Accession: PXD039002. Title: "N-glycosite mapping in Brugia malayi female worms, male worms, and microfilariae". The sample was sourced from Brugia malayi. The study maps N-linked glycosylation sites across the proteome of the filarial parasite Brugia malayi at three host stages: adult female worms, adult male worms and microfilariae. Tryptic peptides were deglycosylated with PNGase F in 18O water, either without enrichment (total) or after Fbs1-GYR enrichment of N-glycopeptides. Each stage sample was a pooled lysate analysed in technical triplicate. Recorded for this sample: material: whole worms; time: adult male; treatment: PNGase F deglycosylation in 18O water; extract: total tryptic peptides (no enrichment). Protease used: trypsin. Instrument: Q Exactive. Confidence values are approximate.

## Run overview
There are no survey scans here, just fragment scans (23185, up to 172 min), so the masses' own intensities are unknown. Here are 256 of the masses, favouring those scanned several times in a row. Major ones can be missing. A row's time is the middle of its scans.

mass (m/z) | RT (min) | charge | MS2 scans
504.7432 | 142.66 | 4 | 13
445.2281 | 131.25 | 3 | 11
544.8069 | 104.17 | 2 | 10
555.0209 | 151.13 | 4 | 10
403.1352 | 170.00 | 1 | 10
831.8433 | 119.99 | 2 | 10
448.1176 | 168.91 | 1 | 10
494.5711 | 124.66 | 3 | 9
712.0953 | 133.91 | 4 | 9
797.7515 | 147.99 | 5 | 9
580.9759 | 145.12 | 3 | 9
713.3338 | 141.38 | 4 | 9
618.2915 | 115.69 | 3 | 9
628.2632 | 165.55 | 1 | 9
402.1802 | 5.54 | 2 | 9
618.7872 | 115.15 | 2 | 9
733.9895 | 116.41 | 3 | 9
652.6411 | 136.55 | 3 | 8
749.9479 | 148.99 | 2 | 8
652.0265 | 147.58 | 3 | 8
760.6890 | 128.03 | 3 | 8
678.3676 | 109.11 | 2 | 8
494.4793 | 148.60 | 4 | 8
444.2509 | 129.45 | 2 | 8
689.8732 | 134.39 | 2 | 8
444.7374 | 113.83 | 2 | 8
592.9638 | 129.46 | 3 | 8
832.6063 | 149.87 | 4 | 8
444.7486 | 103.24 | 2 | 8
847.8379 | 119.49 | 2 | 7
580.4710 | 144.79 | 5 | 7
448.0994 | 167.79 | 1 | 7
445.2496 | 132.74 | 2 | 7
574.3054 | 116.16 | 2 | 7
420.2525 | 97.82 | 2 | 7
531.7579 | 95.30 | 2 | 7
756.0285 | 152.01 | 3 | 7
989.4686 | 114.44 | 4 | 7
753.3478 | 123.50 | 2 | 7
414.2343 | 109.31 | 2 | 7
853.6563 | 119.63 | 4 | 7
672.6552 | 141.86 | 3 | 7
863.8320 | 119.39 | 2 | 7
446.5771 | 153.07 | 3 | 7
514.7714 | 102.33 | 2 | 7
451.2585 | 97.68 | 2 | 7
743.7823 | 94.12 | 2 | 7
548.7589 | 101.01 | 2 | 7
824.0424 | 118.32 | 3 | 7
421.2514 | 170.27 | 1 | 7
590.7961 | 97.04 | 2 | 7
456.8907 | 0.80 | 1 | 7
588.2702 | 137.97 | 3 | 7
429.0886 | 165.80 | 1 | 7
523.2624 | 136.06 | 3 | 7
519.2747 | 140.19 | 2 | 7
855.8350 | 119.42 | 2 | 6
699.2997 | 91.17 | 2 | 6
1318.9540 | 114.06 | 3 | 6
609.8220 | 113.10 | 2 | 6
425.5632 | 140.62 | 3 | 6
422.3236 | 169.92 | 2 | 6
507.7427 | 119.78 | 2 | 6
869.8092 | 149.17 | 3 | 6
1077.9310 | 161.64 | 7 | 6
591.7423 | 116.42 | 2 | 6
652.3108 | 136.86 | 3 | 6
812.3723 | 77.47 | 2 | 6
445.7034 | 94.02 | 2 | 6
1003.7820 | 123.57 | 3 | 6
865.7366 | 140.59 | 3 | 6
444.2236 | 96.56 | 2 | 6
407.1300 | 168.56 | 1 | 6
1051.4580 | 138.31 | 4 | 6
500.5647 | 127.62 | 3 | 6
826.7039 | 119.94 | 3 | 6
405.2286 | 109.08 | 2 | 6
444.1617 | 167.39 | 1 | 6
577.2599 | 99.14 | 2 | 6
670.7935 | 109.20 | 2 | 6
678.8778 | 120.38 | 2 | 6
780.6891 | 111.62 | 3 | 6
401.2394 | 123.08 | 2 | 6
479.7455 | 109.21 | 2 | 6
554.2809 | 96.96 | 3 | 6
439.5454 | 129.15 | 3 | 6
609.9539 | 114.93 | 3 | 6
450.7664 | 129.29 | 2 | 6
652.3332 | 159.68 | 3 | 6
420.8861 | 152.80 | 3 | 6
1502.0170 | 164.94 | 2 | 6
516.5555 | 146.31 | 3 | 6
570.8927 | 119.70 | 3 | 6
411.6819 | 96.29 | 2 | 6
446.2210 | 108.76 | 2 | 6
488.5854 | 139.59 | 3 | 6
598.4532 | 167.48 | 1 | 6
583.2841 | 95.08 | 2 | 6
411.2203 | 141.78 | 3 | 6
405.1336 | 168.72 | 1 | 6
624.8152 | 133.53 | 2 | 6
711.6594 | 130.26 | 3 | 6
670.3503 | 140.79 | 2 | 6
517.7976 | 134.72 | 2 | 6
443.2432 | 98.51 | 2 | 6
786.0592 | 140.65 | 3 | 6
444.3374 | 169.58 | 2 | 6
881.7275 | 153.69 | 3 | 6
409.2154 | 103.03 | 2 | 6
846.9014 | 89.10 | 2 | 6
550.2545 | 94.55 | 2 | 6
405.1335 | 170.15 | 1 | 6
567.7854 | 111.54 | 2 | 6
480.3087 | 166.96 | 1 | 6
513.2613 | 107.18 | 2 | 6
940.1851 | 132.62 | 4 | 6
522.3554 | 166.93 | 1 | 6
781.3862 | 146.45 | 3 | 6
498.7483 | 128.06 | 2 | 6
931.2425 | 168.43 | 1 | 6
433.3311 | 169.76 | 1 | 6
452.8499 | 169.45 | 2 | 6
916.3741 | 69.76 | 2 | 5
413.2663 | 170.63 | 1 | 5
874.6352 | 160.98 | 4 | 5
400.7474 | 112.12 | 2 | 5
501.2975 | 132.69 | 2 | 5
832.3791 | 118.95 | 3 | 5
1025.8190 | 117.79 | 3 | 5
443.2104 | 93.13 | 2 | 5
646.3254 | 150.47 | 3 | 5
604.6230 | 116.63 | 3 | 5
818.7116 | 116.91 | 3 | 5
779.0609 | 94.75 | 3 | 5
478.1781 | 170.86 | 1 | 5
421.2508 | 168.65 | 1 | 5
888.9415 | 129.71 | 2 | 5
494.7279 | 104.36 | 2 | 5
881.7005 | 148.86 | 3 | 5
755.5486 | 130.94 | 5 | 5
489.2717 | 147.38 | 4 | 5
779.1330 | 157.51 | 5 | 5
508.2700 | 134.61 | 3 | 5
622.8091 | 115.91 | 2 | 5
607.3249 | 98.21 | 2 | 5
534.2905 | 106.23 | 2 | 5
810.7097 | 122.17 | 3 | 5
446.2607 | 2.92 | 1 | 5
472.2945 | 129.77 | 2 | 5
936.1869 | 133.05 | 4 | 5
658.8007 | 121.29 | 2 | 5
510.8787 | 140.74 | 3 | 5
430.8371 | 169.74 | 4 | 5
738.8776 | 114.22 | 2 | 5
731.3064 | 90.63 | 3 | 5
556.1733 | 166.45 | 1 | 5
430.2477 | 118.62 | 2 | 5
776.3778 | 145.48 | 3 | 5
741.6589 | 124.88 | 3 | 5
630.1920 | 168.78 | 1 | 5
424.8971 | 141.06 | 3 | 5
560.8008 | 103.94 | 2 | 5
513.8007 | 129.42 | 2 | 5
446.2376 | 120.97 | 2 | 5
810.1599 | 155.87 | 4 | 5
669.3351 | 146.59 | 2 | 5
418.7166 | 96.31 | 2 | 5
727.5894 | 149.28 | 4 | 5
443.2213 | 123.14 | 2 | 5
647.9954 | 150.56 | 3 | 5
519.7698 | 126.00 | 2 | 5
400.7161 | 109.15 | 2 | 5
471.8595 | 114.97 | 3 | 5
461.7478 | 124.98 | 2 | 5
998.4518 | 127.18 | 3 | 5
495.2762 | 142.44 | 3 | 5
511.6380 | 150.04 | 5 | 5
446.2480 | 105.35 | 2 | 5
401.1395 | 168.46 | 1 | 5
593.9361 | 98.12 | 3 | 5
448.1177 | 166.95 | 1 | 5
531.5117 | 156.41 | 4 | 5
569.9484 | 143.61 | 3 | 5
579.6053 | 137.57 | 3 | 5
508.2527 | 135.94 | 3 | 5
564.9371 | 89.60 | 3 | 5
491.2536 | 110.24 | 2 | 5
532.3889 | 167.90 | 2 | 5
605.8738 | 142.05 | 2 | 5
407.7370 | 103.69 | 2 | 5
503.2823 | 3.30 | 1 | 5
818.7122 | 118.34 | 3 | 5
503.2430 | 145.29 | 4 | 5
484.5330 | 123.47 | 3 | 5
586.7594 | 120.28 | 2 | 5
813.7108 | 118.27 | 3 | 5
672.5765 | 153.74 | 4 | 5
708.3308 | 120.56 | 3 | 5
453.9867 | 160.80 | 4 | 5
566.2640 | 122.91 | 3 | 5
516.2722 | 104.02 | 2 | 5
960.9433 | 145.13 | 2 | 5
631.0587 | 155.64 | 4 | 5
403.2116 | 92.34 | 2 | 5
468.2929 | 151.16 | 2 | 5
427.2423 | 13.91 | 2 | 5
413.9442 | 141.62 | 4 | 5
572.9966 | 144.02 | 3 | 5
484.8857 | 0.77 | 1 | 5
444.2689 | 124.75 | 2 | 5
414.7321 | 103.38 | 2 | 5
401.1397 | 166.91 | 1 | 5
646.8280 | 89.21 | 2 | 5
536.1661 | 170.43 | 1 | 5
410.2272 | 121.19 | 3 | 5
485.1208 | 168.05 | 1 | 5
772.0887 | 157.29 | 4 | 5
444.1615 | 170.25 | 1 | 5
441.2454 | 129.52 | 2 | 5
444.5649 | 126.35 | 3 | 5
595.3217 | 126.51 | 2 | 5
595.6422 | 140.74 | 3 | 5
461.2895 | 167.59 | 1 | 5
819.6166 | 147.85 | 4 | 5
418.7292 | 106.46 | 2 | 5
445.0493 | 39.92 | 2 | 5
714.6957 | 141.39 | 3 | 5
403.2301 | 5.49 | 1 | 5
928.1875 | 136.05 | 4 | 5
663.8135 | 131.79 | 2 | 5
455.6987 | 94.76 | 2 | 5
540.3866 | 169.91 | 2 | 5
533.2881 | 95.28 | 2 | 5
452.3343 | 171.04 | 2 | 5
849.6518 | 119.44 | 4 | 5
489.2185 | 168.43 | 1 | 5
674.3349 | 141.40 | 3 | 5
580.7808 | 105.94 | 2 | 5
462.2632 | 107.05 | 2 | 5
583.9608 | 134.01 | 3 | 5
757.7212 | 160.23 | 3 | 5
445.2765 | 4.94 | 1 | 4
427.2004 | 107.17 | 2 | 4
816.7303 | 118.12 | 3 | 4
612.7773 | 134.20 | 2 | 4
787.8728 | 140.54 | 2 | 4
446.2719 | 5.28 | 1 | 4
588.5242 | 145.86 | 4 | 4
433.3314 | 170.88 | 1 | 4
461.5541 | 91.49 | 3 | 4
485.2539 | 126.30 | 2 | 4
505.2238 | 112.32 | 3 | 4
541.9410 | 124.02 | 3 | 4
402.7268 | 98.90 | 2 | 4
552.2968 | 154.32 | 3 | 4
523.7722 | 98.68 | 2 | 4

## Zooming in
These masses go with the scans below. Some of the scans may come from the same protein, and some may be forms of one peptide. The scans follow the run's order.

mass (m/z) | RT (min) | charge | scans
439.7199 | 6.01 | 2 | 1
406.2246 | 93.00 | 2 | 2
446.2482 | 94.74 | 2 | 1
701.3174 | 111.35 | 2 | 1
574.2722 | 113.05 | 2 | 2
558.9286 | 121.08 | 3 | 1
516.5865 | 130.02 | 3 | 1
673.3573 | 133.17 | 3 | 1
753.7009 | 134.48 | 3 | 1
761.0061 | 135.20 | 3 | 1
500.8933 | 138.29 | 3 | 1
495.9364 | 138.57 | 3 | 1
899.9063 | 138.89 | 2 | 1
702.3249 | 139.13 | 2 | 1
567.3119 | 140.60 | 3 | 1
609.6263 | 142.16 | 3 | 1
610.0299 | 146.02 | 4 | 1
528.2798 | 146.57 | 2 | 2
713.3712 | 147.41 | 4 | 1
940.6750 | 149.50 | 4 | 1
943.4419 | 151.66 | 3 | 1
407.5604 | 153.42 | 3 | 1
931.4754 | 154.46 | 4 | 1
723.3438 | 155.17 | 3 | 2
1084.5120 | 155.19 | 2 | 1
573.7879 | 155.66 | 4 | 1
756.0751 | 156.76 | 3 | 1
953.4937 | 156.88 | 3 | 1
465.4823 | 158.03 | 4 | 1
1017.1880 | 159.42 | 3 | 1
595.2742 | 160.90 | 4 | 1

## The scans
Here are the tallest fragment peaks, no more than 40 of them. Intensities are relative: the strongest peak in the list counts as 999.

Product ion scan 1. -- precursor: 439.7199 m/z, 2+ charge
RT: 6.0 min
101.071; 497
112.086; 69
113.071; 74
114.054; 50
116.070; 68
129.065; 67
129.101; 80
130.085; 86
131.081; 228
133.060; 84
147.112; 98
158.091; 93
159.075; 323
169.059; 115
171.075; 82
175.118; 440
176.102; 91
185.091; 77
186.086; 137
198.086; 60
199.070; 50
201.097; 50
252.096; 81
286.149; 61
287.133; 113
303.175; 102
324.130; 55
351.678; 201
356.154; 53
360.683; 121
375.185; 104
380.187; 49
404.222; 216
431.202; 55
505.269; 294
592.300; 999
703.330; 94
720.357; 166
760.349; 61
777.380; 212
Plausible peptides:
#1 TGQSTTQR (99%)
Source protein: Fibronectin type III domain containing protein (Bm4801, A0A7I4KJM1)
Assignments:
  101.071 immonium Q
  112.086 immonium R-NH3
  131.081 a2
  158.091 y1-NH3
  159.075 b2
  175.118 y1
  186.086 internal GQ
  286.149 y2-NH3
  287.133 b3
  303.175 y2
  351.678 y6-H2O²⁺
  356.154 b4-H2O
  360.683 y6²⁺
  380.187 y7-H2O²⁺
  404.222 y3
  431.202 parent-NH3²⁺
  505.269 y4
  592.300 y5
  703.330 y6-NH3
  720.357 y6
  760.349 y7-NH3
  777.380 y7

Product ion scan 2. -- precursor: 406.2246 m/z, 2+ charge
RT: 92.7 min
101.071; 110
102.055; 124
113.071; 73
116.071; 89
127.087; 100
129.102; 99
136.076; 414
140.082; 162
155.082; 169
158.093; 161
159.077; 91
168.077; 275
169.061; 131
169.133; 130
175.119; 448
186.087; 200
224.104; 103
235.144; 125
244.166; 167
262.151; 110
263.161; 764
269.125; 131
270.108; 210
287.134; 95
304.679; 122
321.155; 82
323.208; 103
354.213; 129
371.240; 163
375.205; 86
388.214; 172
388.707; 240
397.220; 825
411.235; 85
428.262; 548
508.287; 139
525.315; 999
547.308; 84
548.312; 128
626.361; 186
Plausible peptides:
#1 QGTPGPVR (99%)
Source protein: Fibronectin type III domain containing protein (Bm4801, A0A7I4KJM1)
Assignments:
  101.071 a1
  127.087 internal PG-CO
  155.082 internal PG
  158.093 a2
  159.077 internal GT
  168.077 b2-H2O
  169.061 b2-NH3
  175.119 y1
  186.087 b2
  263.161 y5²⁺
  269.125 b3-H2O
  270.108 b3-NH3
  287.134 b3
  304.679 y6-H2O²⁺
  354.213 y3-NH3
  371.240 y3
  397.220 parent-H2O²⁺
  411.235 y4-NH3
  428.262 y4
  508.287 y5-NH3
  525.315 y5
  626.361 y6

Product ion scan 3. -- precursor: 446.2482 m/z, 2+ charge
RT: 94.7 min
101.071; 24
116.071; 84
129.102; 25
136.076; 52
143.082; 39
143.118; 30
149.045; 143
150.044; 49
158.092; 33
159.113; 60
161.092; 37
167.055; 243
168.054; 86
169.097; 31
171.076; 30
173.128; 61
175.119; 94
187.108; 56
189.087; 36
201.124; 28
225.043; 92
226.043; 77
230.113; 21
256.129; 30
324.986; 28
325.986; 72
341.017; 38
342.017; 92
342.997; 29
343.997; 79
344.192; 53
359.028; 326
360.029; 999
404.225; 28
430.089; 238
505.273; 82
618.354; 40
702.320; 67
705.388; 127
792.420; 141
Plausible peptides:
#1 VSSITQTR (99%)
Source protein: Fibronectin type III domain containing protein (Bm4801, A0A7I4KJM1)
Assignments:
  101.071 immonium Q
  158.092 y1-NH3
  159.113 a2
  169.097 b2-H2O
  175.119 y1
  187.108 b2
  256.129 b3-H2O
  344.192 y6-H2O²⁺
  404.225 y3
  505.273 y4
  618.354 y5
  705.388 y6
  792.420 y7

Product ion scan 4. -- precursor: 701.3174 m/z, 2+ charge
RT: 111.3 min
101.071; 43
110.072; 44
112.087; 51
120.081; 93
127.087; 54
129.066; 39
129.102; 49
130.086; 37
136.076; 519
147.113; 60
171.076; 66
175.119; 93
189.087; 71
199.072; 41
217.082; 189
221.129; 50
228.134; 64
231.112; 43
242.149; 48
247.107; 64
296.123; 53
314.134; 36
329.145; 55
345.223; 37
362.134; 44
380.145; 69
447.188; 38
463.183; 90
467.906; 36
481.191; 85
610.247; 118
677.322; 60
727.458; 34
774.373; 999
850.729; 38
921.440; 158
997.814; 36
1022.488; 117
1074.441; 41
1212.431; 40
Plausible peptides:
#1 TDYTFPSEANTR (99%)
Source protein: Fibronectin type III domain containing protein (Bm4801, A0A7I4KJM1)
Assignments:
  112.087 immonium R-NH3
  120.081 immonium F
  136.076 immonium Y
  175.119 y1
  189.087 a2
  199.072 b2-H2O
  217.082 b2
  296.123 internal PSE-H2O
  314.134 internal PSE
  362.134 b3-H2O
  380.145 b3
  463.183 b4-H2O
  481.191 b4
  610.247 b5-H2O
  677.322 y6
  774.373 y7
  921.440 y8
  1022.488 y9

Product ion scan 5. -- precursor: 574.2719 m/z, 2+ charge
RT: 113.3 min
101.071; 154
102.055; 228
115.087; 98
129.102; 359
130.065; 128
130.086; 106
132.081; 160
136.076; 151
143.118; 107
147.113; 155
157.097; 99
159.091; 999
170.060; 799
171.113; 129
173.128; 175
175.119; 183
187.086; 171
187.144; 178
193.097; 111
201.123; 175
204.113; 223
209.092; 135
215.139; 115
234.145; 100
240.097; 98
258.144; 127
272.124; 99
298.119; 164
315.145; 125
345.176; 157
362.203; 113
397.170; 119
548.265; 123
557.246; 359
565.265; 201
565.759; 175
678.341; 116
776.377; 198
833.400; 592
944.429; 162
Plausible peptides:
#1 WQGLDADQSK (99%)
Source protein: Fibronectin type III domain containing protein (Bm4801, A0A7I4KJM1)
Assignments:
  101.071 immonium Q
  129.102 y1-H2O
  130.086 y1-NH3
  143.118 internal GL-CO
  147.113 y1
  159.091 immonium W
  171.113 internal GL
  234.145 y2
  298.119 b2-NH3
  315.145 b2
  345.176 y3-NH3
  362.203 y3
  548.265 y5
  565.265 parent-H2O²⁺
  565.759 parent-NH3²⁺
  776.377 y7
  833.400 y8
  944.429 y9-NH3

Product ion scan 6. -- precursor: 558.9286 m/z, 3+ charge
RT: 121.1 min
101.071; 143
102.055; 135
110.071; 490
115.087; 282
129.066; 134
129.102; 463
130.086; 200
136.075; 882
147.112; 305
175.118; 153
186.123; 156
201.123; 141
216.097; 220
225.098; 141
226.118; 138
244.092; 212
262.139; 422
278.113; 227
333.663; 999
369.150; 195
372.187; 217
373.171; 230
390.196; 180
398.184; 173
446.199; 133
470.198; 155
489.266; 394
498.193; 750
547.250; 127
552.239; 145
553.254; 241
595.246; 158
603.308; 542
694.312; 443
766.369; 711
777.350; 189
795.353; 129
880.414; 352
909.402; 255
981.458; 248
Plausible peptides:
#1 SGSHEPVTNYNVQDK (99%)
Source protein: Fibronectin type III domain containing protein (Bm4801, A0A7I4KJM1)
Assignments:
  101.071 immonium Q
  102.055 immonium E
  110.071 immonium H
  129.102 y1-H2O
  130.086 y1-NH3
  136.075 immonium Y
  147.112 y1
  201.123 internal VT
  216.097 internal TN
  225.098 internal SH
  244.092 internal QD
  262.139 y2
  278.113 internal NY
  369.150 b4
  372.187 y3-H2O
  373.171 y3-NH3
  390.196 y3
  398.184 b8²⁺
  446.199 b9-H2O²⁺
  470.198 a5
  489.266 y4
  498.193 b5
  553.254 parent-NH3³⁺
  595.246 b6
  603.308 y5
  694.312 b7
  766.369 y6
  777.350 b8-H2O
  795.353 b8
  880.414 y7
  909.402 b9
  981.458 y8

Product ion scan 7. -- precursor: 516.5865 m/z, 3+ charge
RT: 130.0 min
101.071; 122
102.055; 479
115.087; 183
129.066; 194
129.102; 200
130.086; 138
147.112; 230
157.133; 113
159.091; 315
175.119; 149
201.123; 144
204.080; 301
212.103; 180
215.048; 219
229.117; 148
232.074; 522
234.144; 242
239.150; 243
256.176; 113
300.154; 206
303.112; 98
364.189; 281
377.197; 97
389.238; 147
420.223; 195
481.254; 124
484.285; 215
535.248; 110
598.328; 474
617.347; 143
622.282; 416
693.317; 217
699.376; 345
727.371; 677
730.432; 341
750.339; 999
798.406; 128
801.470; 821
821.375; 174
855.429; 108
Plausible peptides:
#1 VRVENEAGASDWSK (99%)
Source protein: Fibronectin type III domain containing protein (Bm4801, A0A7I4KJM1)
Assignments:
  101.071 internal AG-CO
  102.055 immonium E
  129.066 internal AG
  129.102 y1-H2O
  130.086 y1-NH3
  147.112 y1
  159.091 immonium W
  201.123 internal VE-CO
  229.117 internal VE
  234.144 y2
  239.150 b2-NH3
  256.176 b2
  364.189 b6²⁺
  420.223 y3
  484.285 b4
  535.248 y4
  598.328 b5
  622.282 y5
  693.317 y6
  699.376 a6
  727.371 b6
  750.339 y7
  798.406 b7
  821.375 y8
  855.429 b8

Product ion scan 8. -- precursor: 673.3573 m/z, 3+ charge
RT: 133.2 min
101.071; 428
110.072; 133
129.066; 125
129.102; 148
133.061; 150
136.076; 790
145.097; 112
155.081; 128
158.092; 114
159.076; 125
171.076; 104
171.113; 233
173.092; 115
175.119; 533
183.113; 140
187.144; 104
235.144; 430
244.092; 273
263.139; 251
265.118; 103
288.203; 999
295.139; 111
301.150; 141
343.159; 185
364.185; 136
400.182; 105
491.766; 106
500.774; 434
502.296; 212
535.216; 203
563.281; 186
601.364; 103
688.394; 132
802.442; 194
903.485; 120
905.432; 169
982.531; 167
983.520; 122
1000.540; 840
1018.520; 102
Plausible peptides:
#1 VYTAQVDQLPTNSVVDLR (99%)
Source protein: Fibronectin type III domain containing protein (Bm4801, A0A7I4KJM1)
Assignments:
  101.071 immonium Q
  136.076 immonium Y
  145.097 internal TA-CO
  155.081 internal TA-H2O
  158.092 y1-NH3
  173.092 internal TA
  175.119 y1
  235.144 a2
  244.092 internal DQ
  263.139 b2
  265.118 internal YT
  288.203 y2
  301.150 internal TAQ
  343.159 internal QVD
  364.185 b3
  400.182 internal PTNS
  491.766 y9-H2O²⁺
  500.774 y9²⁺
  502.296 y4
  563.281 b5
  601.364 y5
  688.394 y6
  802.442 y7
  903.485 y8
  905.432 b8
  982.531 y9-H2O
  983.520 y9-NH3
  1000.540 y9
  1018.520 b9

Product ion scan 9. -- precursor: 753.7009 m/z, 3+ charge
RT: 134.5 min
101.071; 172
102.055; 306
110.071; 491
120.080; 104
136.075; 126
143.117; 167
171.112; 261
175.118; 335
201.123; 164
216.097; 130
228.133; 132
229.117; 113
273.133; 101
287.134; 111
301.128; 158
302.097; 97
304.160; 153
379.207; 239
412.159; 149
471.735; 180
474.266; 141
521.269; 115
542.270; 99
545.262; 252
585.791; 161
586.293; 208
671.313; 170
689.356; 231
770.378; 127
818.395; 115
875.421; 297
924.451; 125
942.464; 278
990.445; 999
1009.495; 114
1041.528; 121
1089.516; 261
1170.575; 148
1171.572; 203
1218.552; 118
Plausible peptides:
#1 LQHYEVTAVEVDGESQAVER (99%)
Source protein: Fibronectin type III domain containing protein (Bm4801, A0A7I4KJM1)
Assignments:
  101.071 immonium Q
  102.055 immonium E
  110.071 immonium H
  136.075 immonium Y
  143.117 internal AV-CO
  171.112 internal AV
  175.118 y1
  201.123 internal VT
  216.097 internal SQ
  229.117 internal EV
  273.133 internal HY-CO
  287.134 y2-NH3
  301.128 internal HY
  302.097 internal DGE
  304.160 y2
  379.207 b3
  471.735 b8²⁺
  474.266 y4
  521.269 b9²⁺
  542.270 b4
  545.262 y10²⁺
  585.791 b10²⁺
  586.293 b10²⁺+i
  671.313 b5
  689.356 y6
  770.378 b6
  818.395 y7
  875.421 y8
  924.451 b8-H2O
  942.464 b8
  990.445 y9
  1041.528 b9
  1089.516 y10
  1170.575 b10
  1171.572 b10+i
  1218.552 y11

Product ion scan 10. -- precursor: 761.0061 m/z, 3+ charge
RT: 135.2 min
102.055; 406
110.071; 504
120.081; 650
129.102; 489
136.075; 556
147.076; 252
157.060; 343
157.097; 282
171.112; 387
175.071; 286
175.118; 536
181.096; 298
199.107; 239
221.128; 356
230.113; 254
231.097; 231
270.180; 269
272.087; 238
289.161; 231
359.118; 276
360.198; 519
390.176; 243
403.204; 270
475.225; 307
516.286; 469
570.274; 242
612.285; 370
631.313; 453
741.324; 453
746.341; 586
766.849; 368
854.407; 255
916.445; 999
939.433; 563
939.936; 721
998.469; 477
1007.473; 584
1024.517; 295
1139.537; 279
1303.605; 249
Plausible peptides:
#1 SSDNPTFTEYDGIIEHDANR (99%)
Source protein: Fibronectin type III domain containing protein (Bm4801, A0A7I4KJM1)
Assignments:
  102.055 immonium E
  110.071 immonium H
  120.081 immonium F
  136.075 immonium Y
  147.076 a2
  157.060 b2-H2O
  171.112 internal GI
  175.071 b2
  175.118 y1
  181.096 internal PT-H2O
  199.107 internal PT
  231.097 internal TE
  272.087 b3-H2O
  289.161 y2
  360.198 y3
  475.225 y4
  570.274 y10²⁺
  612.285 y5
  741.324 y6
  766.849 y13²⁺
  854.407 y7
  939.433 y16²⁺
  939.936 y16²⁺+i
  1024.517 y9
  1139.537 y10

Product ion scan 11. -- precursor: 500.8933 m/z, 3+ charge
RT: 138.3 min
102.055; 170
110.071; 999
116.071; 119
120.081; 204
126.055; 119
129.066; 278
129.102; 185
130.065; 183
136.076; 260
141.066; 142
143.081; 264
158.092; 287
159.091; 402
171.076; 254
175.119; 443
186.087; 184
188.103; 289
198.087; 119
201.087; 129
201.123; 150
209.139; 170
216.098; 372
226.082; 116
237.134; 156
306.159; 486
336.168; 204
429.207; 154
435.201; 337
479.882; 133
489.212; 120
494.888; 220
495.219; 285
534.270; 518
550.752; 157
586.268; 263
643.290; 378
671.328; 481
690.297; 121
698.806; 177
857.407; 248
Plausible peptides:
#1 NTNANEWHVEMR (99%)
Source protein: Fibronectin type III domain containing protein (Bm4801, A0A7I4KJM1)
Assignments:
  102.055 immonium E
  110.071 immonium H
  158.092 y1-NH3
  159.091 immonium W
  175.119 y1
  186.087 internal NA
  188.103 a2
  198.087 b2-H2O
  209.139 internal HV-CO
  216.098 b2
  237.134 internal HV
  306.159 y2
  336.168 y5²⁺
  429.207 y6²⁺
  435.201 y3
  494.888 parent-H2O³⁺
  495.219 parent-NH3³⁺
  534.270 y4
  550.752 y8²⁺
  586.268 y9²⁺
  643.290 y10²⁺
  671.328 y5
  857.407 y6

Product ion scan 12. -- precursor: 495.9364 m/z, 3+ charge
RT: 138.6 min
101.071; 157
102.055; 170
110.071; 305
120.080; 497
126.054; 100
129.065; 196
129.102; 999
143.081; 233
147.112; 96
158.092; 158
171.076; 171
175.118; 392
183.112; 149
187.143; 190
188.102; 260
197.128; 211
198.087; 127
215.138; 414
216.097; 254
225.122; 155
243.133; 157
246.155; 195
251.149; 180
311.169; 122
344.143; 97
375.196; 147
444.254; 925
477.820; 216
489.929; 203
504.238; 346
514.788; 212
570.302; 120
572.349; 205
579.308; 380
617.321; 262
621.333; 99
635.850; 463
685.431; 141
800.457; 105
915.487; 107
Plausible peptides:
#1 NTIELDDLKPATR (99%)
Source protein: Fibronectin type III domain containing protein (Bm4801, A0A7I4KJM1)
Assignments:
  102.055 immonium E
  158.092 y1-NH3
  175.118 y1
  187.143 internal TI-CO
  188.102 a2
  197.128 internal TI-H2O
  198.087 b2-H2O
  215.138 internal TI
  216.097 b2
  225.122 internal IE-H2O
  243.133 internal IE
  311.169 b3-H2O
  344.143 internal LDD
  444.254 y4
  489.929 parent-H2O³⁺
  514.788 y9²⁺
  570.302 b10²⁺
  572.349 y5
  579.308 y10²⁺
  635.850 y11²⁺
  685.431 y6
  800.457 y7
  915.487 y8

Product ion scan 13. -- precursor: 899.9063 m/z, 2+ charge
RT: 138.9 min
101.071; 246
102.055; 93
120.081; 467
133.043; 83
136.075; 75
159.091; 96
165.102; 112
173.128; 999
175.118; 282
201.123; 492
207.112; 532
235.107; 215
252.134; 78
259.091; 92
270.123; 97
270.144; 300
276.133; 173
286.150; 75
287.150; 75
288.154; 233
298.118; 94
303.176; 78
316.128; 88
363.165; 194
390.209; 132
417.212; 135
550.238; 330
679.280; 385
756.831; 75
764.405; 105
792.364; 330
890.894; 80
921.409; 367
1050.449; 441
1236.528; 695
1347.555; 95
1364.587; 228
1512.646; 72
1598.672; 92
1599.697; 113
Plausible peptides:
#1 SISFQWEEIEC[+57.0215]SQR (99%)
Source protein: Fibronectin type III domain containing protein (Bm4801, A0A7I4KJM1)
Assignments:
  101.071 immonium Q
  102.055 immonium E
  120.081 immonium F
  133.043 immonium C(cam)
  159.091 immonium W
  173.128 a2
  175.118 y1
  201.123 b2
  207.112 internal SF-CO
  235.107 internal SF
  259.091 internal EE
  270.144 b3-H2O
  276.133 internal FQ
  286.150 y2-NH3
  288.154 b3
  298.118 internal WE-H2O
  303.176 y2
  316.128 internal WE
  363.165 internal SFQ
  390.209 y3
  417.212 b4-H2O
  550.238 y4
  679.280 y5
  792.364 y6
  890.894 parent-H2O²⁺
  921.409 y7
  1050.449 y8
  1236.528 y9
  1347.555 y10-NH3
  1364.587 y10
  1598.672 y12

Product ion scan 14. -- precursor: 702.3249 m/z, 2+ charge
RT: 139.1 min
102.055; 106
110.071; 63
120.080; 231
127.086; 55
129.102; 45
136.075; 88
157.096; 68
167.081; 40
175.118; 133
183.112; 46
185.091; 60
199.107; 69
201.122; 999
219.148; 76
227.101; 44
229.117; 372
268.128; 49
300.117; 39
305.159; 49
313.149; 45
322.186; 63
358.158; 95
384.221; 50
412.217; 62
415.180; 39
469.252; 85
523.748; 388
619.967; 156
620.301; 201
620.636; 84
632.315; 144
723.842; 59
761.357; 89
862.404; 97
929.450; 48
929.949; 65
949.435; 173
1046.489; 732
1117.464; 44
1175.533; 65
Plausible peptides:
#1 DLEPSTEYFFR (99%)
Source protein: Fibronectin type III domain containing protein (Bm4801, A0A7I4KJM1)
Assignments:
  102.055 immonium E
  120.080 immonium F
  136.075 immonium Y
  157.096 internal PS-CO
  167.081 internal PS-H2O
  175.118 y1
  185.091 internal PS
  199.107 internal EP-CO
  201.122 a2
  227.101 internal EP
  229.117 b2
  305.159 y2-NH3
  322.186 y2
  358.158 b3
  415.180 internal EPST
  469.252 y3
  523.748 y8²⁺
  632.315 y4
  761.357 y5
  862.404 y6
  949.435 y7
  1046.489 y8
  1175.533 y9

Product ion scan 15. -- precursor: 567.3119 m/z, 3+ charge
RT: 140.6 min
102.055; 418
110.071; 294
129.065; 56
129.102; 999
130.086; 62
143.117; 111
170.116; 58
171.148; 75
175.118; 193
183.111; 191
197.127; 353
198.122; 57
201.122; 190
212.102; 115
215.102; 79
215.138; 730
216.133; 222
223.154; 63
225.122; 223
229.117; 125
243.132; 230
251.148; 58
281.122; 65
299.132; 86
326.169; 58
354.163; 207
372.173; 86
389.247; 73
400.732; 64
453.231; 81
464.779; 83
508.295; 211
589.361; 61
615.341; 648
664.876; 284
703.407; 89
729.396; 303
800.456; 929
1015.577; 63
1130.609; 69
Plausible peptides:
#1 ELEVVDSKPNSITLR (99%)
Source protein: Fibronectin type III domain containing protein (Bm4801, A0A7I4KJM1)
Assignments:
  102.055 a1
  175.118 y1
  183.111 internal SI-H2O
  198.122 internal SK-H2O
  201.122 internal SI
  212.102 internal PN
  215.102 internal VD
  215.138 a2
  216.133 internal SK
  225.122 b2-H2O
  229.117 internal EV
  243.132 b2
  281.122 internal PNS-H2O
  299.132 internal PNS
  354.163 b3-H2O
  372.173 b3
  389.247 y3
  400.732 y7²⁺
  453.231 b4-H2O
  464.779 y8²⁺
  508.295 y9²⁺
  589.361 y5
  615.341 y11²⁺
  664.876 y12²⁺
  703.407 y6
  729.396 y13²⁺
  800.456 y7
  1015.577 y9
  1130.609 y10

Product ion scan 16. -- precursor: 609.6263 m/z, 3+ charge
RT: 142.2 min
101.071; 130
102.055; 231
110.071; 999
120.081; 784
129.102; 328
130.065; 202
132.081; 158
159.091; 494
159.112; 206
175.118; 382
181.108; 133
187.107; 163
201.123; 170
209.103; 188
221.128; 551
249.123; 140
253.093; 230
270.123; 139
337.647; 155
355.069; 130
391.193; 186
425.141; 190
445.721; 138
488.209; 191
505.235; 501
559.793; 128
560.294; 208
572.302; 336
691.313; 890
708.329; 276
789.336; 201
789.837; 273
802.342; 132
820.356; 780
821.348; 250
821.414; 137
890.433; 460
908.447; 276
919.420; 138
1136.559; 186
Plausible peptides:
#1 VLAHDGDLSVEWNSER (99%)
Source protein: Fibronectin type III domain containing protein (Bm4801, A0A7I4KJM1)
Assignments:
  102.055 immonium E
  110.071 immonium H
  159.091 immonium W
  159.112 internal SV-CO
  175.118 y1
  181.108 internal AH-CO
  187.107 internal SV
  201.123 internal LS
  209.103 internal AH
  253.093 internal HD
  337.647 y5-NH3²⁺
  391.193 y3
  425.141 internal HDGD
  445.721 b9-H2O²⁺
  488.209 y4-NH3
  505.235 y4
  691.313 y5
  708.329 b7
  802.342 y6-H2O
  820.356 y6
  821.414 b8
  890.433 b9-H2O
  908.447 b9
  919.420 y7
  1136.559 b11

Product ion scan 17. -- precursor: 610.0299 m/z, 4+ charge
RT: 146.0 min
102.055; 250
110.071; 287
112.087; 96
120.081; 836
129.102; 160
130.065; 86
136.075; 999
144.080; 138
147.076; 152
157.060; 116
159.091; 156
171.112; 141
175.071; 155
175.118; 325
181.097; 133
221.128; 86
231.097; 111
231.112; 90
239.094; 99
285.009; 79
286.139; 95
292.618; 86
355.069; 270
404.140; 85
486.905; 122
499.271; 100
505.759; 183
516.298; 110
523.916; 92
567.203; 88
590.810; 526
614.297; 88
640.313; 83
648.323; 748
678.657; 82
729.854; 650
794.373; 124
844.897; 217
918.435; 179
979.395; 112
Relative to scan 10, the neutral mass is about 156.09 Da heavier. The peaks in common include that scan's b2 and y1. Moved by the same mass, divided by the ion's charge: that scan's y3 to 516.298 (y4 here), y10²⁺ to 648.323 (y11²⁺ here), y13²⁺ to 844.897 (y14²⁺ here).
Plausible peptides:
#1 SSDNPTFTEYDGIIEHDANRR (99%)
Source protein: Fibronectin type III domain containing protein (Bm4801, A0A7I4KJM1)
Assignments:
  102.055 immonium E
  110.071 immonium H
  112.087 immonium R-NH3
  120.081 immonium F
  136.075 immonium Y
  147.076 a2
  157.060 b2-H2O
  171.112 internal GI
  175.071 b2
  175.118 y1
  231.097 internal TE
  286.139 internal DGI
  404.140 b4
  486.905 y12³⁺
  499.271 y4-NH3
  505.759 y8²⁺
  516.298 y4
  590.810 y10²⁺
  614.297 y5-NH3
  648.323 y11²⁺
  678.657 y17³⁺
  729.854 y12²⁺
  794.373 y13²⁺
  844.897 y14²⁺
  918.435 y15²⁺
  979.395 b9

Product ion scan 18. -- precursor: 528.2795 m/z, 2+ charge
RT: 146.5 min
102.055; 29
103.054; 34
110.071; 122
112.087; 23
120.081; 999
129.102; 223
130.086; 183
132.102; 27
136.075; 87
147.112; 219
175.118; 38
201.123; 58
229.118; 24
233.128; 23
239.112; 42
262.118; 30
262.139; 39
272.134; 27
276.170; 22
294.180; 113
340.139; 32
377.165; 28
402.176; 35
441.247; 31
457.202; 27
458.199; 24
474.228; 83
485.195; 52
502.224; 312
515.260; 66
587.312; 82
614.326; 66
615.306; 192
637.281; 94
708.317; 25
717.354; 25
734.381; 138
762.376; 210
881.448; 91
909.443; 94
Plausible peptides:
#1 RDTEIFFK (99%)
Source protein: Fibronectin type III domain containing protein (Bm4801, A0A7I4KJM1)
Assignments:
  102.055 immonium E
  112.087 immonium R-NH3
  120.081 immonium F
  129.102 y1-H2O
  130.086 y1-NH3
  147.112 y1
  272.134 b2
  276.170 y2-H2O
  294.180 y2
  441.247 y3
  474.228 a4
  485.195 b4-NH3
  502.224 b4
  587.312 a5
  615.306 b5
  734.381 a6
  762.376 b6
  881.448 a7
  909.443 b7

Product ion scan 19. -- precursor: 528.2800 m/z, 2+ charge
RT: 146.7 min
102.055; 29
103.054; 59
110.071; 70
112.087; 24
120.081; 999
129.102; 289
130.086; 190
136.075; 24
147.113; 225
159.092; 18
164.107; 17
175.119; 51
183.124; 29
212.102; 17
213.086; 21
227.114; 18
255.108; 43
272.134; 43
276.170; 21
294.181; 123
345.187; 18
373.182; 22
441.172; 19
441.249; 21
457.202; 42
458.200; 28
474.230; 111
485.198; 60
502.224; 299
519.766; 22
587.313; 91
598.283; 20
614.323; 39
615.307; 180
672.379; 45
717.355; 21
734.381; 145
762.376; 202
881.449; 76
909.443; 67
The same precursor as scan 18 and at about the same time. The peaks in common include scan 18's b2, b4, b5, b6, b7, y1, y2 and y3.
Plausible peptides:
#1 RDTEIFFK (99%)
Source protein: Fibronectin type III domain containing protein (Bm4801, A0A7I4KJM1)
Assignments:
  102.055 immonium E
  112.087 immonium R-NH3
  120.081 immonium F
  129.102 y1-H2O
  130.086 y1-NH3
  147.113 y1
  255.108 b2-NH3
  272.134 b2
  276.170 y2-H2O
  294.181 y2
  345.187 a3
  373.182 b3
  441.249 y3
  474.230 a4
  485.198 b4-NH3
  502.224 b4
  519.766 parent-NH3²⁺
  587.313 a5
  598.283 b5-NH3
  615.307 b5
  734.381 a6
  762.376 b6
  881.449 a7
  909.443 b7

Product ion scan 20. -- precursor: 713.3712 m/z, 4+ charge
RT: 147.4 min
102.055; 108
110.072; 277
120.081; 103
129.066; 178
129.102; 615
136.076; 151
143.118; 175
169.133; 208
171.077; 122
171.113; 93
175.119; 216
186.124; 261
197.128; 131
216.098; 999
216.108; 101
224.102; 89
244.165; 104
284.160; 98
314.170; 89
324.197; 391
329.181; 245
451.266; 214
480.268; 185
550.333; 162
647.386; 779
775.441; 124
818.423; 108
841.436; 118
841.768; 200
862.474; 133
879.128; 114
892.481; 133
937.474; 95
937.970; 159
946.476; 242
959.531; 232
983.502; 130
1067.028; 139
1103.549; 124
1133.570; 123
Plausible peptides:
#1 TNIAGKPVSQEVQTHEATPSGAPVYIR (90%)
Source protein: Fibronectin type III domain containing protein (Bm4801, A0A7I4KJM1)
Assignments:
  102.055 immonium E
  110.072 immonium H
  129.066 internal AG
  136.076 immonium Y
  169.133 internal PV-CO
  175.119 y1
  186.124 internal GK
  197.128 internal PV
  216.098 b2
  284.160 internal PVS
  324.197 y5²⁺
  329.181 b3
  451.266 y3
  480.268 y9²⁺
  550.333 y4
  647.386 y5
  775.441 y7
  841.436 y24³⁺
  841.768 y24³⁺+i
  862.474 y8
  879.128 y25³⁺
  937.474 b18-H2O²⁺
  937.970 b18-NH3²⁺
  946.476 b18²⁺
  959.531 y9
  1067.028 b21²⁺
  1133.570 y21²⁺

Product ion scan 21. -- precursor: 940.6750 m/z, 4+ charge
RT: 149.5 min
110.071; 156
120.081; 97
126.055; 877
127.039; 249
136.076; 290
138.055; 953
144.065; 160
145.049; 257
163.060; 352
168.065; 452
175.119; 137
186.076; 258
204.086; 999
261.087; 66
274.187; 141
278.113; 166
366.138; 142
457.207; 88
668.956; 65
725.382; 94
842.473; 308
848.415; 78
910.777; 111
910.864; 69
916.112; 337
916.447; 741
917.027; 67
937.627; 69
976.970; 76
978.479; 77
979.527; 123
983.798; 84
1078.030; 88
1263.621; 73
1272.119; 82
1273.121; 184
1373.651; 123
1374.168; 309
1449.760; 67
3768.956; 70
Plausible peptides:
#1 YN[+1216.4229]ITVDATTDGIHYHPGTAIEVR (90%)
Source protein: Fibronectin type III domain containing protein (Bm4801, A0A7I4KJM1)
Assignments:
  110.071 immonium H
  136.076 immonium Y
  138.055 HexNAc fragment
  144.065 HexNAc fragment
  168.065 HexNAc-2H2O
  175.119 y1
  186.076 HexNAc-H2O
  204.086 HexNAc
  261.087 b2-NH3
  274.187 y2
  278.113 b2
  366.138 HexHexNAc
  725.382 y13²⁺
  842.473 y8
  848.415 Y0³⁺
  916.112 Y1³⁺
  916.447 Y1³⁺+i
  976.970 y18²⁺
  979.527 y9
  983.798 Y2³⁺
  1272.119 Y0²⁺
  1373.651 Y1²⁺
  1449.760 y13

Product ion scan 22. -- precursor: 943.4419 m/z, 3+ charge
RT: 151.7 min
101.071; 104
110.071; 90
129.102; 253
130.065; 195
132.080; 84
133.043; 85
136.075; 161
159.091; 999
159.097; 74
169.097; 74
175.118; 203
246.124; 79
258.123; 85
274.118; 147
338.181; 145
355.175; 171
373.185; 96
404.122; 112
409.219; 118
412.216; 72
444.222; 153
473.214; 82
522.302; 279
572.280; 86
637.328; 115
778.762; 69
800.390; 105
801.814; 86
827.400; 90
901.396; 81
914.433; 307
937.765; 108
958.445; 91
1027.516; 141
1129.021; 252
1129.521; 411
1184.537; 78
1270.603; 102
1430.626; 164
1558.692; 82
Plausible peptides:
#1 VSWAQPAKDTWQC[+57.0215]DQLNYDLAYR (99%)
Source protein: Fibronectin type III domain containing protein (Bm4801, A0A7I4KJM1)
Assignments:
  101.071 immonium Q
  133.043 immonium C(cam)
  136.075 immonium Y
  159.091 immonium W
  169.097 b2-H2O
  175.118 y1
  246.124 internal SW-CO
  258.123 internal WA
  274.118 internal SW
  338.181 y2
  355.175 b3-H2O
  373.185 b3
  404.122 internal QC[+57.0215]D
  409.219 y3
  412.216 internal PAKD
  444.222 b4
  473.214 internal SWAQ
  522.302 y4
  572.280 b5
  637.328 y5
  800.390 y6
  901.396 b15²⁺
  914.433 y7
  937.765 parent-NH3³⁺
  1027.516 y8
  1129.021 y18²⁺
  1129.521 y18²⁺+i
  1184.537 y19-NH3²⁺
  1430.626 y11
  1558.692 b13

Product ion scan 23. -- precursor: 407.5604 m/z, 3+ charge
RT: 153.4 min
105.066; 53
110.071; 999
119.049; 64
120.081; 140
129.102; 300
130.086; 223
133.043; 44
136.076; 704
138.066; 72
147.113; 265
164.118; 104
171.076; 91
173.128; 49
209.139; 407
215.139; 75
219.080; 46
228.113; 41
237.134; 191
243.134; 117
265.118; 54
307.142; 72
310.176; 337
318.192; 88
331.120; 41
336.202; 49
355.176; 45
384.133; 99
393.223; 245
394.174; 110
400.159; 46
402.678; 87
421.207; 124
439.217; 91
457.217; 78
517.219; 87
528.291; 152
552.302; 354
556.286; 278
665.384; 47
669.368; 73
Plausible peptides:
#1 HVVGYILEYK (99%)
Source protein: Fibronectin type III domain containing protein (Bm4801, A0A7I4KJM1)
Assignments:
  110.071 immonium H
  129.102 y1-H2O
  130.086 y1-NH3
  136.076 immonium Y
  147.113 y1
  209.139 a2
  215.139 internal LE-CO
  237.134 b2
  243.134 internal LE
  310.176 y2
  318.192 b3-H2O
  336.202 b3
  393.223 b4
  421.207 y3-H2O
  439.217 y3
  528.291 a5
  552.302 y4
  556.286 b5
  665.384 y5
  669.368 b6

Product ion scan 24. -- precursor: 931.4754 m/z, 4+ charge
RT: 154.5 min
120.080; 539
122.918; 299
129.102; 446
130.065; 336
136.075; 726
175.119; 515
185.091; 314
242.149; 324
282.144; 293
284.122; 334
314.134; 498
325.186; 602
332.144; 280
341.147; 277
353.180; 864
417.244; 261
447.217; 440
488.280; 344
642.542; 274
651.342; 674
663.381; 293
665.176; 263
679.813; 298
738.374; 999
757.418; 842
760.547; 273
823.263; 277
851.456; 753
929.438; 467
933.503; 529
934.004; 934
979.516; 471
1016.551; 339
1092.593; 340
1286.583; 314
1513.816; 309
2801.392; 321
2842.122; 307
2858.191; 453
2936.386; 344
Plausible peptides:
#1 TTELGPEESKDIATEQQPPSAPPLNLQLSYALER (90%)
Source protein: Fibronectin type III domain containing protein (Bm4801, A0A7I4KJM1)
Assignments:
  136.075 immonium Y
  175.119 y1
  185.091 b2-H2O
  242.149 internal LQ
  282.144 internal PPS
  284.122 internal GPE
  314.134 b3-H2O
  325.186 internal PLN
  332.144 b3
  353.180 internal PPSA
  417.244 y3
  488.280 y4
  651.342 y5
  663.381 internal PPLNLQ
  738.374 y6
  757.418 y13²⁺
  851.456 y7
  929.438 b17²⁺
  933.503 y17²⁺
  934.004 y17²⁺+i
  979.516 y8
  1092.593 y9
  1513.816 y13

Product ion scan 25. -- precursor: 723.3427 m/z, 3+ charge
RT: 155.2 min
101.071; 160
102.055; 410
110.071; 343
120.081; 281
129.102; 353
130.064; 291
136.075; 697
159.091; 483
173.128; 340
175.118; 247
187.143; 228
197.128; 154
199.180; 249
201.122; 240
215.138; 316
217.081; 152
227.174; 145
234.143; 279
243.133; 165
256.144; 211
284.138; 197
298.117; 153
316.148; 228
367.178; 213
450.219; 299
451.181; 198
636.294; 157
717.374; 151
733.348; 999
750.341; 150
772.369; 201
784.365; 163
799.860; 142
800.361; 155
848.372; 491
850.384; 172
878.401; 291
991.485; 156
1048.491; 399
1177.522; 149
Plausible peptides:
#1 ITGYEWQLESLDPWSESK (99%)
Source protein: Fibronectin type III domain containing protein (Bm4801, A0A7I4KJM1)
Assignments:
  101.071 immonium Q
  102.055 immonium E
  129.102 y1-H2O
  136.075 immonium Y
  159.091 immonium W
  173.128 internal SL-CO
  187.143 a2
  197.128 b2-H2O
  201.122 internal SL
  215.138 b2
  217.081 internal ES
  234.143 y2
  243.133 internal LE
  256.144 internal PW-CO
  284.138 internal PW
  316.148 internal SLD
  367.178 y6²⁺
  450.219 y4
  451.181 internal TGYE
  636.294 y5
  733.348 y6
  750.341 b6
  848.372 y7
  878.401 b7
  991.485 b8
  1048.491 y9
  1177.522 y10

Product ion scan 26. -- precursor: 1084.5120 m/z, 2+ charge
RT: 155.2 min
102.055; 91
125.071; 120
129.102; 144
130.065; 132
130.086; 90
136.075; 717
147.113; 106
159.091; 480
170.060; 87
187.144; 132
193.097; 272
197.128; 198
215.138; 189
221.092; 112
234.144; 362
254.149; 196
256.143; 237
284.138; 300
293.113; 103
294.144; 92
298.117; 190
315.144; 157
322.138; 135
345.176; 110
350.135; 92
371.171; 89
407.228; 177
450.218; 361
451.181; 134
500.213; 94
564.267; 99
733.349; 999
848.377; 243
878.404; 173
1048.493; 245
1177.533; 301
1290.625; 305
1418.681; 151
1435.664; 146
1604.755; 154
The same neutral mass as scan 25, in a different charge state and at about the same time. The peaks in common include that scan's b2, b7, y2, y4, y6, y7, y9 and y10.
Plausible peptides:
#1 ITGYEWQLESLDPWSESK (99%)
Source protein: Fibronectin type III domain containing protein (Bm4801, A0A7I4KJM1)
Assignments:
  102.055 immonium E
  129.102 y1-H2O
  130.086 y1-NH3
  136.075 immonium Y
  147.113 y1
  159.091 immonium W
  187.144 a2
  193.097 internal GY-CO
  197.128 b2-H2O
  215.138 b2
  221.092 internal GY
  234.144 y2
  254.149 b3-H2O
  256.143 internal PW-CO
  284.138 internal PW
  293.113 internal YE
  315.144 internal WQ
  322.138 internal TGY
  345.176 y3-H2O
  350.135 internal GYE
  371.171 internal PWS
  450.218 y4
  451.181 internal TGYE
  500.213 internal PWSE
  564.267 b5
  733.349 y6
  848.377 y7
  878.404 b7
  1048.493 y9
  1177.533 y10
  1290.625 y11
  1418.681 y12
  1435.664 b12
  1604.755 y13

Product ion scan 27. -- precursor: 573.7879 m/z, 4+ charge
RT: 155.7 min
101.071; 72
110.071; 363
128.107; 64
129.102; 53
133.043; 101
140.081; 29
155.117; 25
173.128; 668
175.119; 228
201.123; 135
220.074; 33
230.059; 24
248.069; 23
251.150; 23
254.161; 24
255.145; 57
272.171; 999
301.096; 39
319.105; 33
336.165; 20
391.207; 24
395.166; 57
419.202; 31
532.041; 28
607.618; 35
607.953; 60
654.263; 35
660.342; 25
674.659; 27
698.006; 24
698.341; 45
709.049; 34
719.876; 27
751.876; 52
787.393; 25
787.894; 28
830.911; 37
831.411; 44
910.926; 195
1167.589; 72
Plausible peptides:
#1 TVC[+57.0215]SAPTHPPSHLQLHAADPR (60%)
Source protein: Fibronectin type III domain containing protein (Bm4801, A0A7I4KJM1), if the peptide is right
Assignments:
  101.071 immonium Q
  110.071 immonium H
  133.043 immonium C(cam)
  173.128 a2
  175.119 y1
  201.123 b2
  220.074 internal C[+57.0215]S-CO
  230.059 internal C[+57.0215]S-H2O
  248.069 internal C[+57.0215]S
  251.150 internal HL
  254.161 y2-H2O
  255.145 y2-NH3
  272.171 y2
  301.096 internal C[+57.0215]SA-H2O
  319.105 internal C[+57.0215]SA
  336.165 internal PTH
  395.166 internal HAAD
  419.202 internal HPPS
  660.342 internal PPSHLQ
  698.006 y19³⁺
  698.341 y19³⁺+i
  719.876 y13²⁺

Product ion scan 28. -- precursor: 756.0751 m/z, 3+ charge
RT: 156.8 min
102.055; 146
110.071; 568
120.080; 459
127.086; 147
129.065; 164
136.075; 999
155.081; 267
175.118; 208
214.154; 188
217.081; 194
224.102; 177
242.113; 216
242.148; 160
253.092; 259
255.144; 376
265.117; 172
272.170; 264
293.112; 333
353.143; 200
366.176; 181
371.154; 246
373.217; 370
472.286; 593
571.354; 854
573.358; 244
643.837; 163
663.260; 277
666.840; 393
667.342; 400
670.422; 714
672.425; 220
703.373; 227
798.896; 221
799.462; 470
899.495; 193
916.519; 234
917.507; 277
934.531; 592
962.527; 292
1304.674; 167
Plausible peptides:
#1 QILLHDLTPGSEYEVVVTPR (99%)
Source protein: Fibronectin type III domain containing protein (Bm4801, A0A7I4KJM1)
Assignments:
  102.055 immonium E
  110.071 immonium H
  127.086 internal PG-CO
  136.075 immonium Y
  155.081 internal PG
  175.118 y1
  214.154 a2
  217.081 internal SE
  224.102 internal PGS-H2O
  242.113 internal PGS
  242.148 b2
  253.092 internal HD
  255.144 y2-NH3
  265.117 internal EY-CO
  272.170 y2
  293.112 internal EY
  366.176 internal LHD
  371.154 internal PGSE
  373.217 y3
  472.286 y4
  571.354 y5
  643.837 b12-H2O²⁺
  663.260 internal PGSEYE
  666.840 y12²⁺
  667.342 y12²⁺+i
  670.422 y6
  703.373 b6-NH3
  798.896 b14²⁺
  799.462 y7
  916.519 b8-H2O
  917.507 b8-NH3
  934.531 b8
  962.527 y8
  1304.674 b12

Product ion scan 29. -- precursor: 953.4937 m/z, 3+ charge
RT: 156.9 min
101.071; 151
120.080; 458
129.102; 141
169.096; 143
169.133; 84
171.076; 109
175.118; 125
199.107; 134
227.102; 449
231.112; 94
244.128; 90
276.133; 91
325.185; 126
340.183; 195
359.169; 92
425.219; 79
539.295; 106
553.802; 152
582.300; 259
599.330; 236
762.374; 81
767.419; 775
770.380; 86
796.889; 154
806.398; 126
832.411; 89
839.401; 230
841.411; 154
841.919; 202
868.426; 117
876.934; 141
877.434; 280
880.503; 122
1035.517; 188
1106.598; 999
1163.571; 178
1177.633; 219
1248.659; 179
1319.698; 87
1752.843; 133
Plausible peptides:
#1 KGPGPWSEPVQFQTAAAPEIPAPPMVR (90%)
Source protein: Fibronectin type III domain containing protein (Bm4801, A0A7I4KJM1)
Assignments:
  101.071 immonium Q
  120.080 immonium F
  169.096 b2-NH3
  175.118 y1
  199.107 internal EP-CO
  227.102 internal EP
  244.128 internal TAA
  276.133 internal QF
  325.185 internal PVQ
  340.183 internal PEI
  425.219 internal PPMV
  553.802 y10²⁺
  599.330 y5
  767.419 y7
  770.380 b14²⁺
  796.889 b15-H2O²⁺
  832.411 b16-H2O²⁺
  839.401 b8
  841.411 b16²⁺
  841.919 b16²⁺+i
  868.426 b17-NH3²⁺
  876.934 b17²⁺
  877.434 b17²⁺+i
  880.503 y8
  1035.517 b10
  1106.598 y10
  1163.571 b11
  1177.633 y11
  1248.659 y12
  1319.698 y13

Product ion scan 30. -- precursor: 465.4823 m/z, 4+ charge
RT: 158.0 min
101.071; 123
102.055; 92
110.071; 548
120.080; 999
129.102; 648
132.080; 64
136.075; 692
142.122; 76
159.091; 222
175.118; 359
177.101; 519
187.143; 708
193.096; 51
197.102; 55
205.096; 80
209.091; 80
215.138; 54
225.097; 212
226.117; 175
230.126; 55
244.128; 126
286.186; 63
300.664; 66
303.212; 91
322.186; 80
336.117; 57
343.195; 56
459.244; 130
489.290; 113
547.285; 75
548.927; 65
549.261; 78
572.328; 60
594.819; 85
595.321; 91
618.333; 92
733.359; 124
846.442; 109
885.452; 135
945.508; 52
Plausible peptides:
#1 TIDGYLSHSPSEIHFR (90%)
Source protein: Fibronectin type III domain containing protein (Bm4801, A0A7I4KJM1)
Assignments:
  102.055 immonium E
  110.071 immonium H
  120.080 immonium F
  136.075 immonium Y
  175.118 y1
  187.143 a2
  197.102 internal SH-CO
  215.138 b2
  225.097 internal SH
  230.126 y3²⁺
  322.186 y2
  336.117 internal DGY
  459.244 y3
  548.927 y14³⁺
  549.261 y14³⁺+i
  572.328 y4
  885.452 y7
Likely also present: GFDKVIDEWKR [z=3] - b2 205.096, y2 303.212, y3 489.290, b5 547.285, y4 618.333, y5 733.359, y6 846.442, y7 945.508

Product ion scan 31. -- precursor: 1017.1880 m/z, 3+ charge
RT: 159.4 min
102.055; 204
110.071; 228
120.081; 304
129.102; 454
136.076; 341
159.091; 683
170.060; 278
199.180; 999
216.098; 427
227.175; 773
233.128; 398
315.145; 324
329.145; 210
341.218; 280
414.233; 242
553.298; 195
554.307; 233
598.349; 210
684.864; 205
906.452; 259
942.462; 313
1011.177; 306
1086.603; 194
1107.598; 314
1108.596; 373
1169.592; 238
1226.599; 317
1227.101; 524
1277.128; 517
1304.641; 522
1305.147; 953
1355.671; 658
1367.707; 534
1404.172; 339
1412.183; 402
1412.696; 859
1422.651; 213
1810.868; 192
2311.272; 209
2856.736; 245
Plausible peptides:
#1 ILNTGVDNADLIWQEPYPSSGLIDKYK (90%)
Source protein: Fibronectin type III domain containing protein (Bm4801, A0A7I4KJM1)
Assignments:
  102.055 immonium E
  129.102 y1-H2O
  136.076 immonium Y
  159.091 immonium W
  199.180 a2
  216.098 internal NT
  227.175 b2
  315.145 internal WQ
  329.145 internal VDN
  341.218 b3
  553.298 y4
  554.307 y10²⁺
  598.349 b6
  1011.177 parent-H2O³⁺
  1107.598 y10
  1108.596 y10+i
  1226.599 y21²⁺
  1227.101 y21²⁺+i
  1304.641 y23²⁺
  1305.147 y23²⁺+i
  1367.707 y12
  1412.183 y25²⁺
  1412.696 y25²⁺+i
  1810.868 y15

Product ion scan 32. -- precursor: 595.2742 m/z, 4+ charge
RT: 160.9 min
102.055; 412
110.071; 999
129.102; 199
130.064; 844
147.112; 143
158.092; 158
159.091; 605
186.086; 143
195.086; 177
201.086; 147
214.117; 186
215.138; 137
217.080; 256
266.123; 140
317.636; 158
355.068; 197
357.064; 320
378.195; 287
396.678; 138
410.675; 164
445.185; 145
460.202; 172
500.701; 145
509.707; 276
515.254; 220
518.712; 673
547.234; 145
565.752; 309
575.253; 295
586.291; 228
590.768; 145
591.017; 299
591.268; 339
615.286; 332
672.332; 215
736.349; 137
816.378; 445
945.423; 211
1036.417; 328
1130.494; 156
Plausible peptides:
#1 AGHGHSSWSEIVNAETEAHSGSK (99%)
Source protein: Fibronectin type III domain containing protein (Bm4801, A0A7I4KJM1)
Assignments:
  102.055 immonium E
  110.071 immonium H
  129.102 y1-H2O
  147.112 y1
  158.092 internal NA-CO
  159.091 immonium W
  186.086 internal NA
  195.086 internal GH
  201.086 internal AE
  214.117 internal VN
  217.080 internal SE
  266.123 b3
  317.636 b7²⁺
  378.195 y4
  410.675 b8²⁺
  445.185 b9-H2O²⁺
  460.202 b5
  509.707 b10-H2O²⁺
  515.254 y5
  518.712 b10²⁺
  547.234 b6
  565.752 y11²⁺
  575.253 b11²⁺
  586.291 y6
  590.768 parent-H2O⁴⁺
  591.017 parent-NH3⁴⁺
  591.268 parent-NH3⁴⁺+i
  615.286 y12²⁺
  736.349 y14²⁺
  816.378 y8
  945.423 y9
  1036.417 b10
  1130.494 y11

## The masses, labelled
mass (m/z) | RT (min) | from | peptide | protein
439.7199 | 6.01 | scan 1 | TGQSTTQR | Fibronectin type III domain containing protein (A0A7I4KJM1)
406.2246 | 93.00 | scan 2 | QGTPGPVR | Fibronectin type III domain containing protein (A0A7I4KJM1)
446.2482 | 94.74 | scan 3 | VSSITQTR | Fibronectin type III domain containing protein (A0A7I4KJM1)
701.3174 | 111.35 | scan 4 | TDYTFPSEANTR | Fibronectin type III domain containing protein (A0A7I4KJM1)
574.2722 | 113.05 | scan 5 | WQGLDADQSK | Fibronectin type III domain containing protein (A0A7I4KJM1)
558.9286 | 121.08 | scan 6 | SGSHEPVTNYNVQDK | Fibronectin type III domain containing protein (A0A7I4KJM1)
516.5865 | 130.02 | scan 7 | VRVENEAGASDWSK | Fibronectin type III domain containing protein (A0A7I4KJM1)
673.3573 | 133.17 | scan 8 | VYTAQVDQLPTNSVVDLR | Fibronectin type III domain containing protein (A0A7I4KJM1)
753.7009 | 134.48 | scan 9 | LQHYEVTAVEVDGESQAVER | Fibronectin type III domain containing protein (A0A7I4KJM1)
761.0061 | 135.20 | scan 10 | SSDNPTFTEYDGIIEHDANR | Fibronectin type III domain containing protein (A0A7I4KJM1)
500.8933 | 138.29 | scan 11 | NTNANEWHVEMR | Fibronectin type III domain containing protein (A0A7I4KJM1)
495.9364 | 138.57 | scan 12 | NTIELDDLKPATR | Fibronectin type III domain containing protein (A0A7I4KJM1)
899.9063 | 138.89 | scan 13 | SISFQWEEIEC[+57.0215]SQR | Fibronectin type III domain containing protein (A0A7I4KJM1)
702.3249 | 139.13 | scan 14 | DLEPSTEYFFR | Fibronectin type III domain containing protein (A0A7I4KJM1)
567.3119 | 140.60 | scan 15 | ELEVVDSKPNSITLR | Fibronectin type III domain containing protein (A0A7I4KJM1)
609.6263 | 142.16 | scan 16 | VLAHDGDLSVEWNSER | Fibronectin type III domain containing protein (A0A7I4KJM1)
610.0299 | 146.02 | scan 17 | SSDNPTFTEYDGIIEHDANRR | Fibronectin type III domain containing protein (A0A7I4KJM1)
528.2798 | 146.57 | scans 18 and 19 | RDTEIFFK | Fibronectin type III domain containing protein (A0A7I4KJM1)
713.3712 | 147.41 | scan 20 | TNIAGKPVSQEVQTHEATPSGAPVYIR | Fibronectin type III domain containing protein (A0A7I4KJM1)
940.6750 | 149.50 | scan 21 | YN[+1216.4229]ITVDATTDGIHYHPGTAIEVR | Fibronectin type III domain containing protein (A0A7I4KJM1)
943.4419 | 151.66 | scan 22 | VSWAQPAKDTWQC[+57.0215]DQLNYDLAYR | Fibronectin type III domain containing protein (A0A7I4KJM1)
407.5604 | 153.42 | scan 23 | HVVGYILEYK | Fibronectin type III domain containing protein (A0A7I4KJM1)
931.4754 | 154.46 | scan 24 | TTELGPEESKDIATEQQPPSAPPLNLQLSYALER | Fibronectin type III domain containing protein (A0A7I4KJM1)
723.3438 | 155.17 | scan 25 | ITGYEWQLESLDPWSESK | Fibronectin type III domain containing protein (A0A7I4KJM1)
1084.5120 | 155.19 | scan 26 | ITGYEWQLESLDPWSESK | Fibronectin type III domain containing protein (A0A7I4KJM1)
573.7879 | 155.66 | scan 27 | TVC[+57.0215]SAPTHPPSHLQLHAADPR (uncertain) | Fibronectin type III domain containing protein (A0A7I4KJM1), if the peptide is right
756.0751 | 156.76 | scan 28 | QILLHDLTPGSEYEVVVTPR | Fibronectin type III domain containing protein (A0A7I4KJM1)
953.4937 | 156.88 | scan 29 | KGPGPWSEPVQFQTAAAPEIPAPPMVR | Fibronectin type III domain containing protein (A0A7I4KJM1)
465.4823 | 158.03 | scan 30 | TIDGYLSHSPSEIHFR | Fibronectin type III domain containing protein (A0A7I4KJM1)
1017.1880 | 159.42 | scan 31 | ILNTGVDNADLIWQEPYPSSGLIDKYK | Fibronectin type III domain containing protein (A0A7I4KJM1)
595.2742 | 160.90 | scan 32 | AGHGHSSWSEIVNAETEAHSGSK | Fibronectin type III domain containing protein (A0A7I4KJM1)

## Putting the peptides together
- Scans 1, 2, 3, 4, 5, 6, 7, 8, 9, 10, 11, 12, 13, 14, 15, 16, 17, 18, 19, 20, 21, 22, 23, 24, 25, 26, 28, 29, 30, 31 and 32: 29 peptides of Fibronectin type III domain containing protein (Bm4801, A0A7I4KJM1). These scans cover residues 261-280, 493-505, 514-536, 746-761, 862-873, 902-917, 1370-1396, 1472-1525, 1681-1703, 1766-1783, 1828-1850, 1866-1877, 1903-1910, 1993-2040, 2357-2377, 2494-2507, 2627-2634, 2651-2676, 2830-2864, 2892-2902, 3077-3111 and 3149-3156 of its 4420 residues. Scan 27 may belong here too.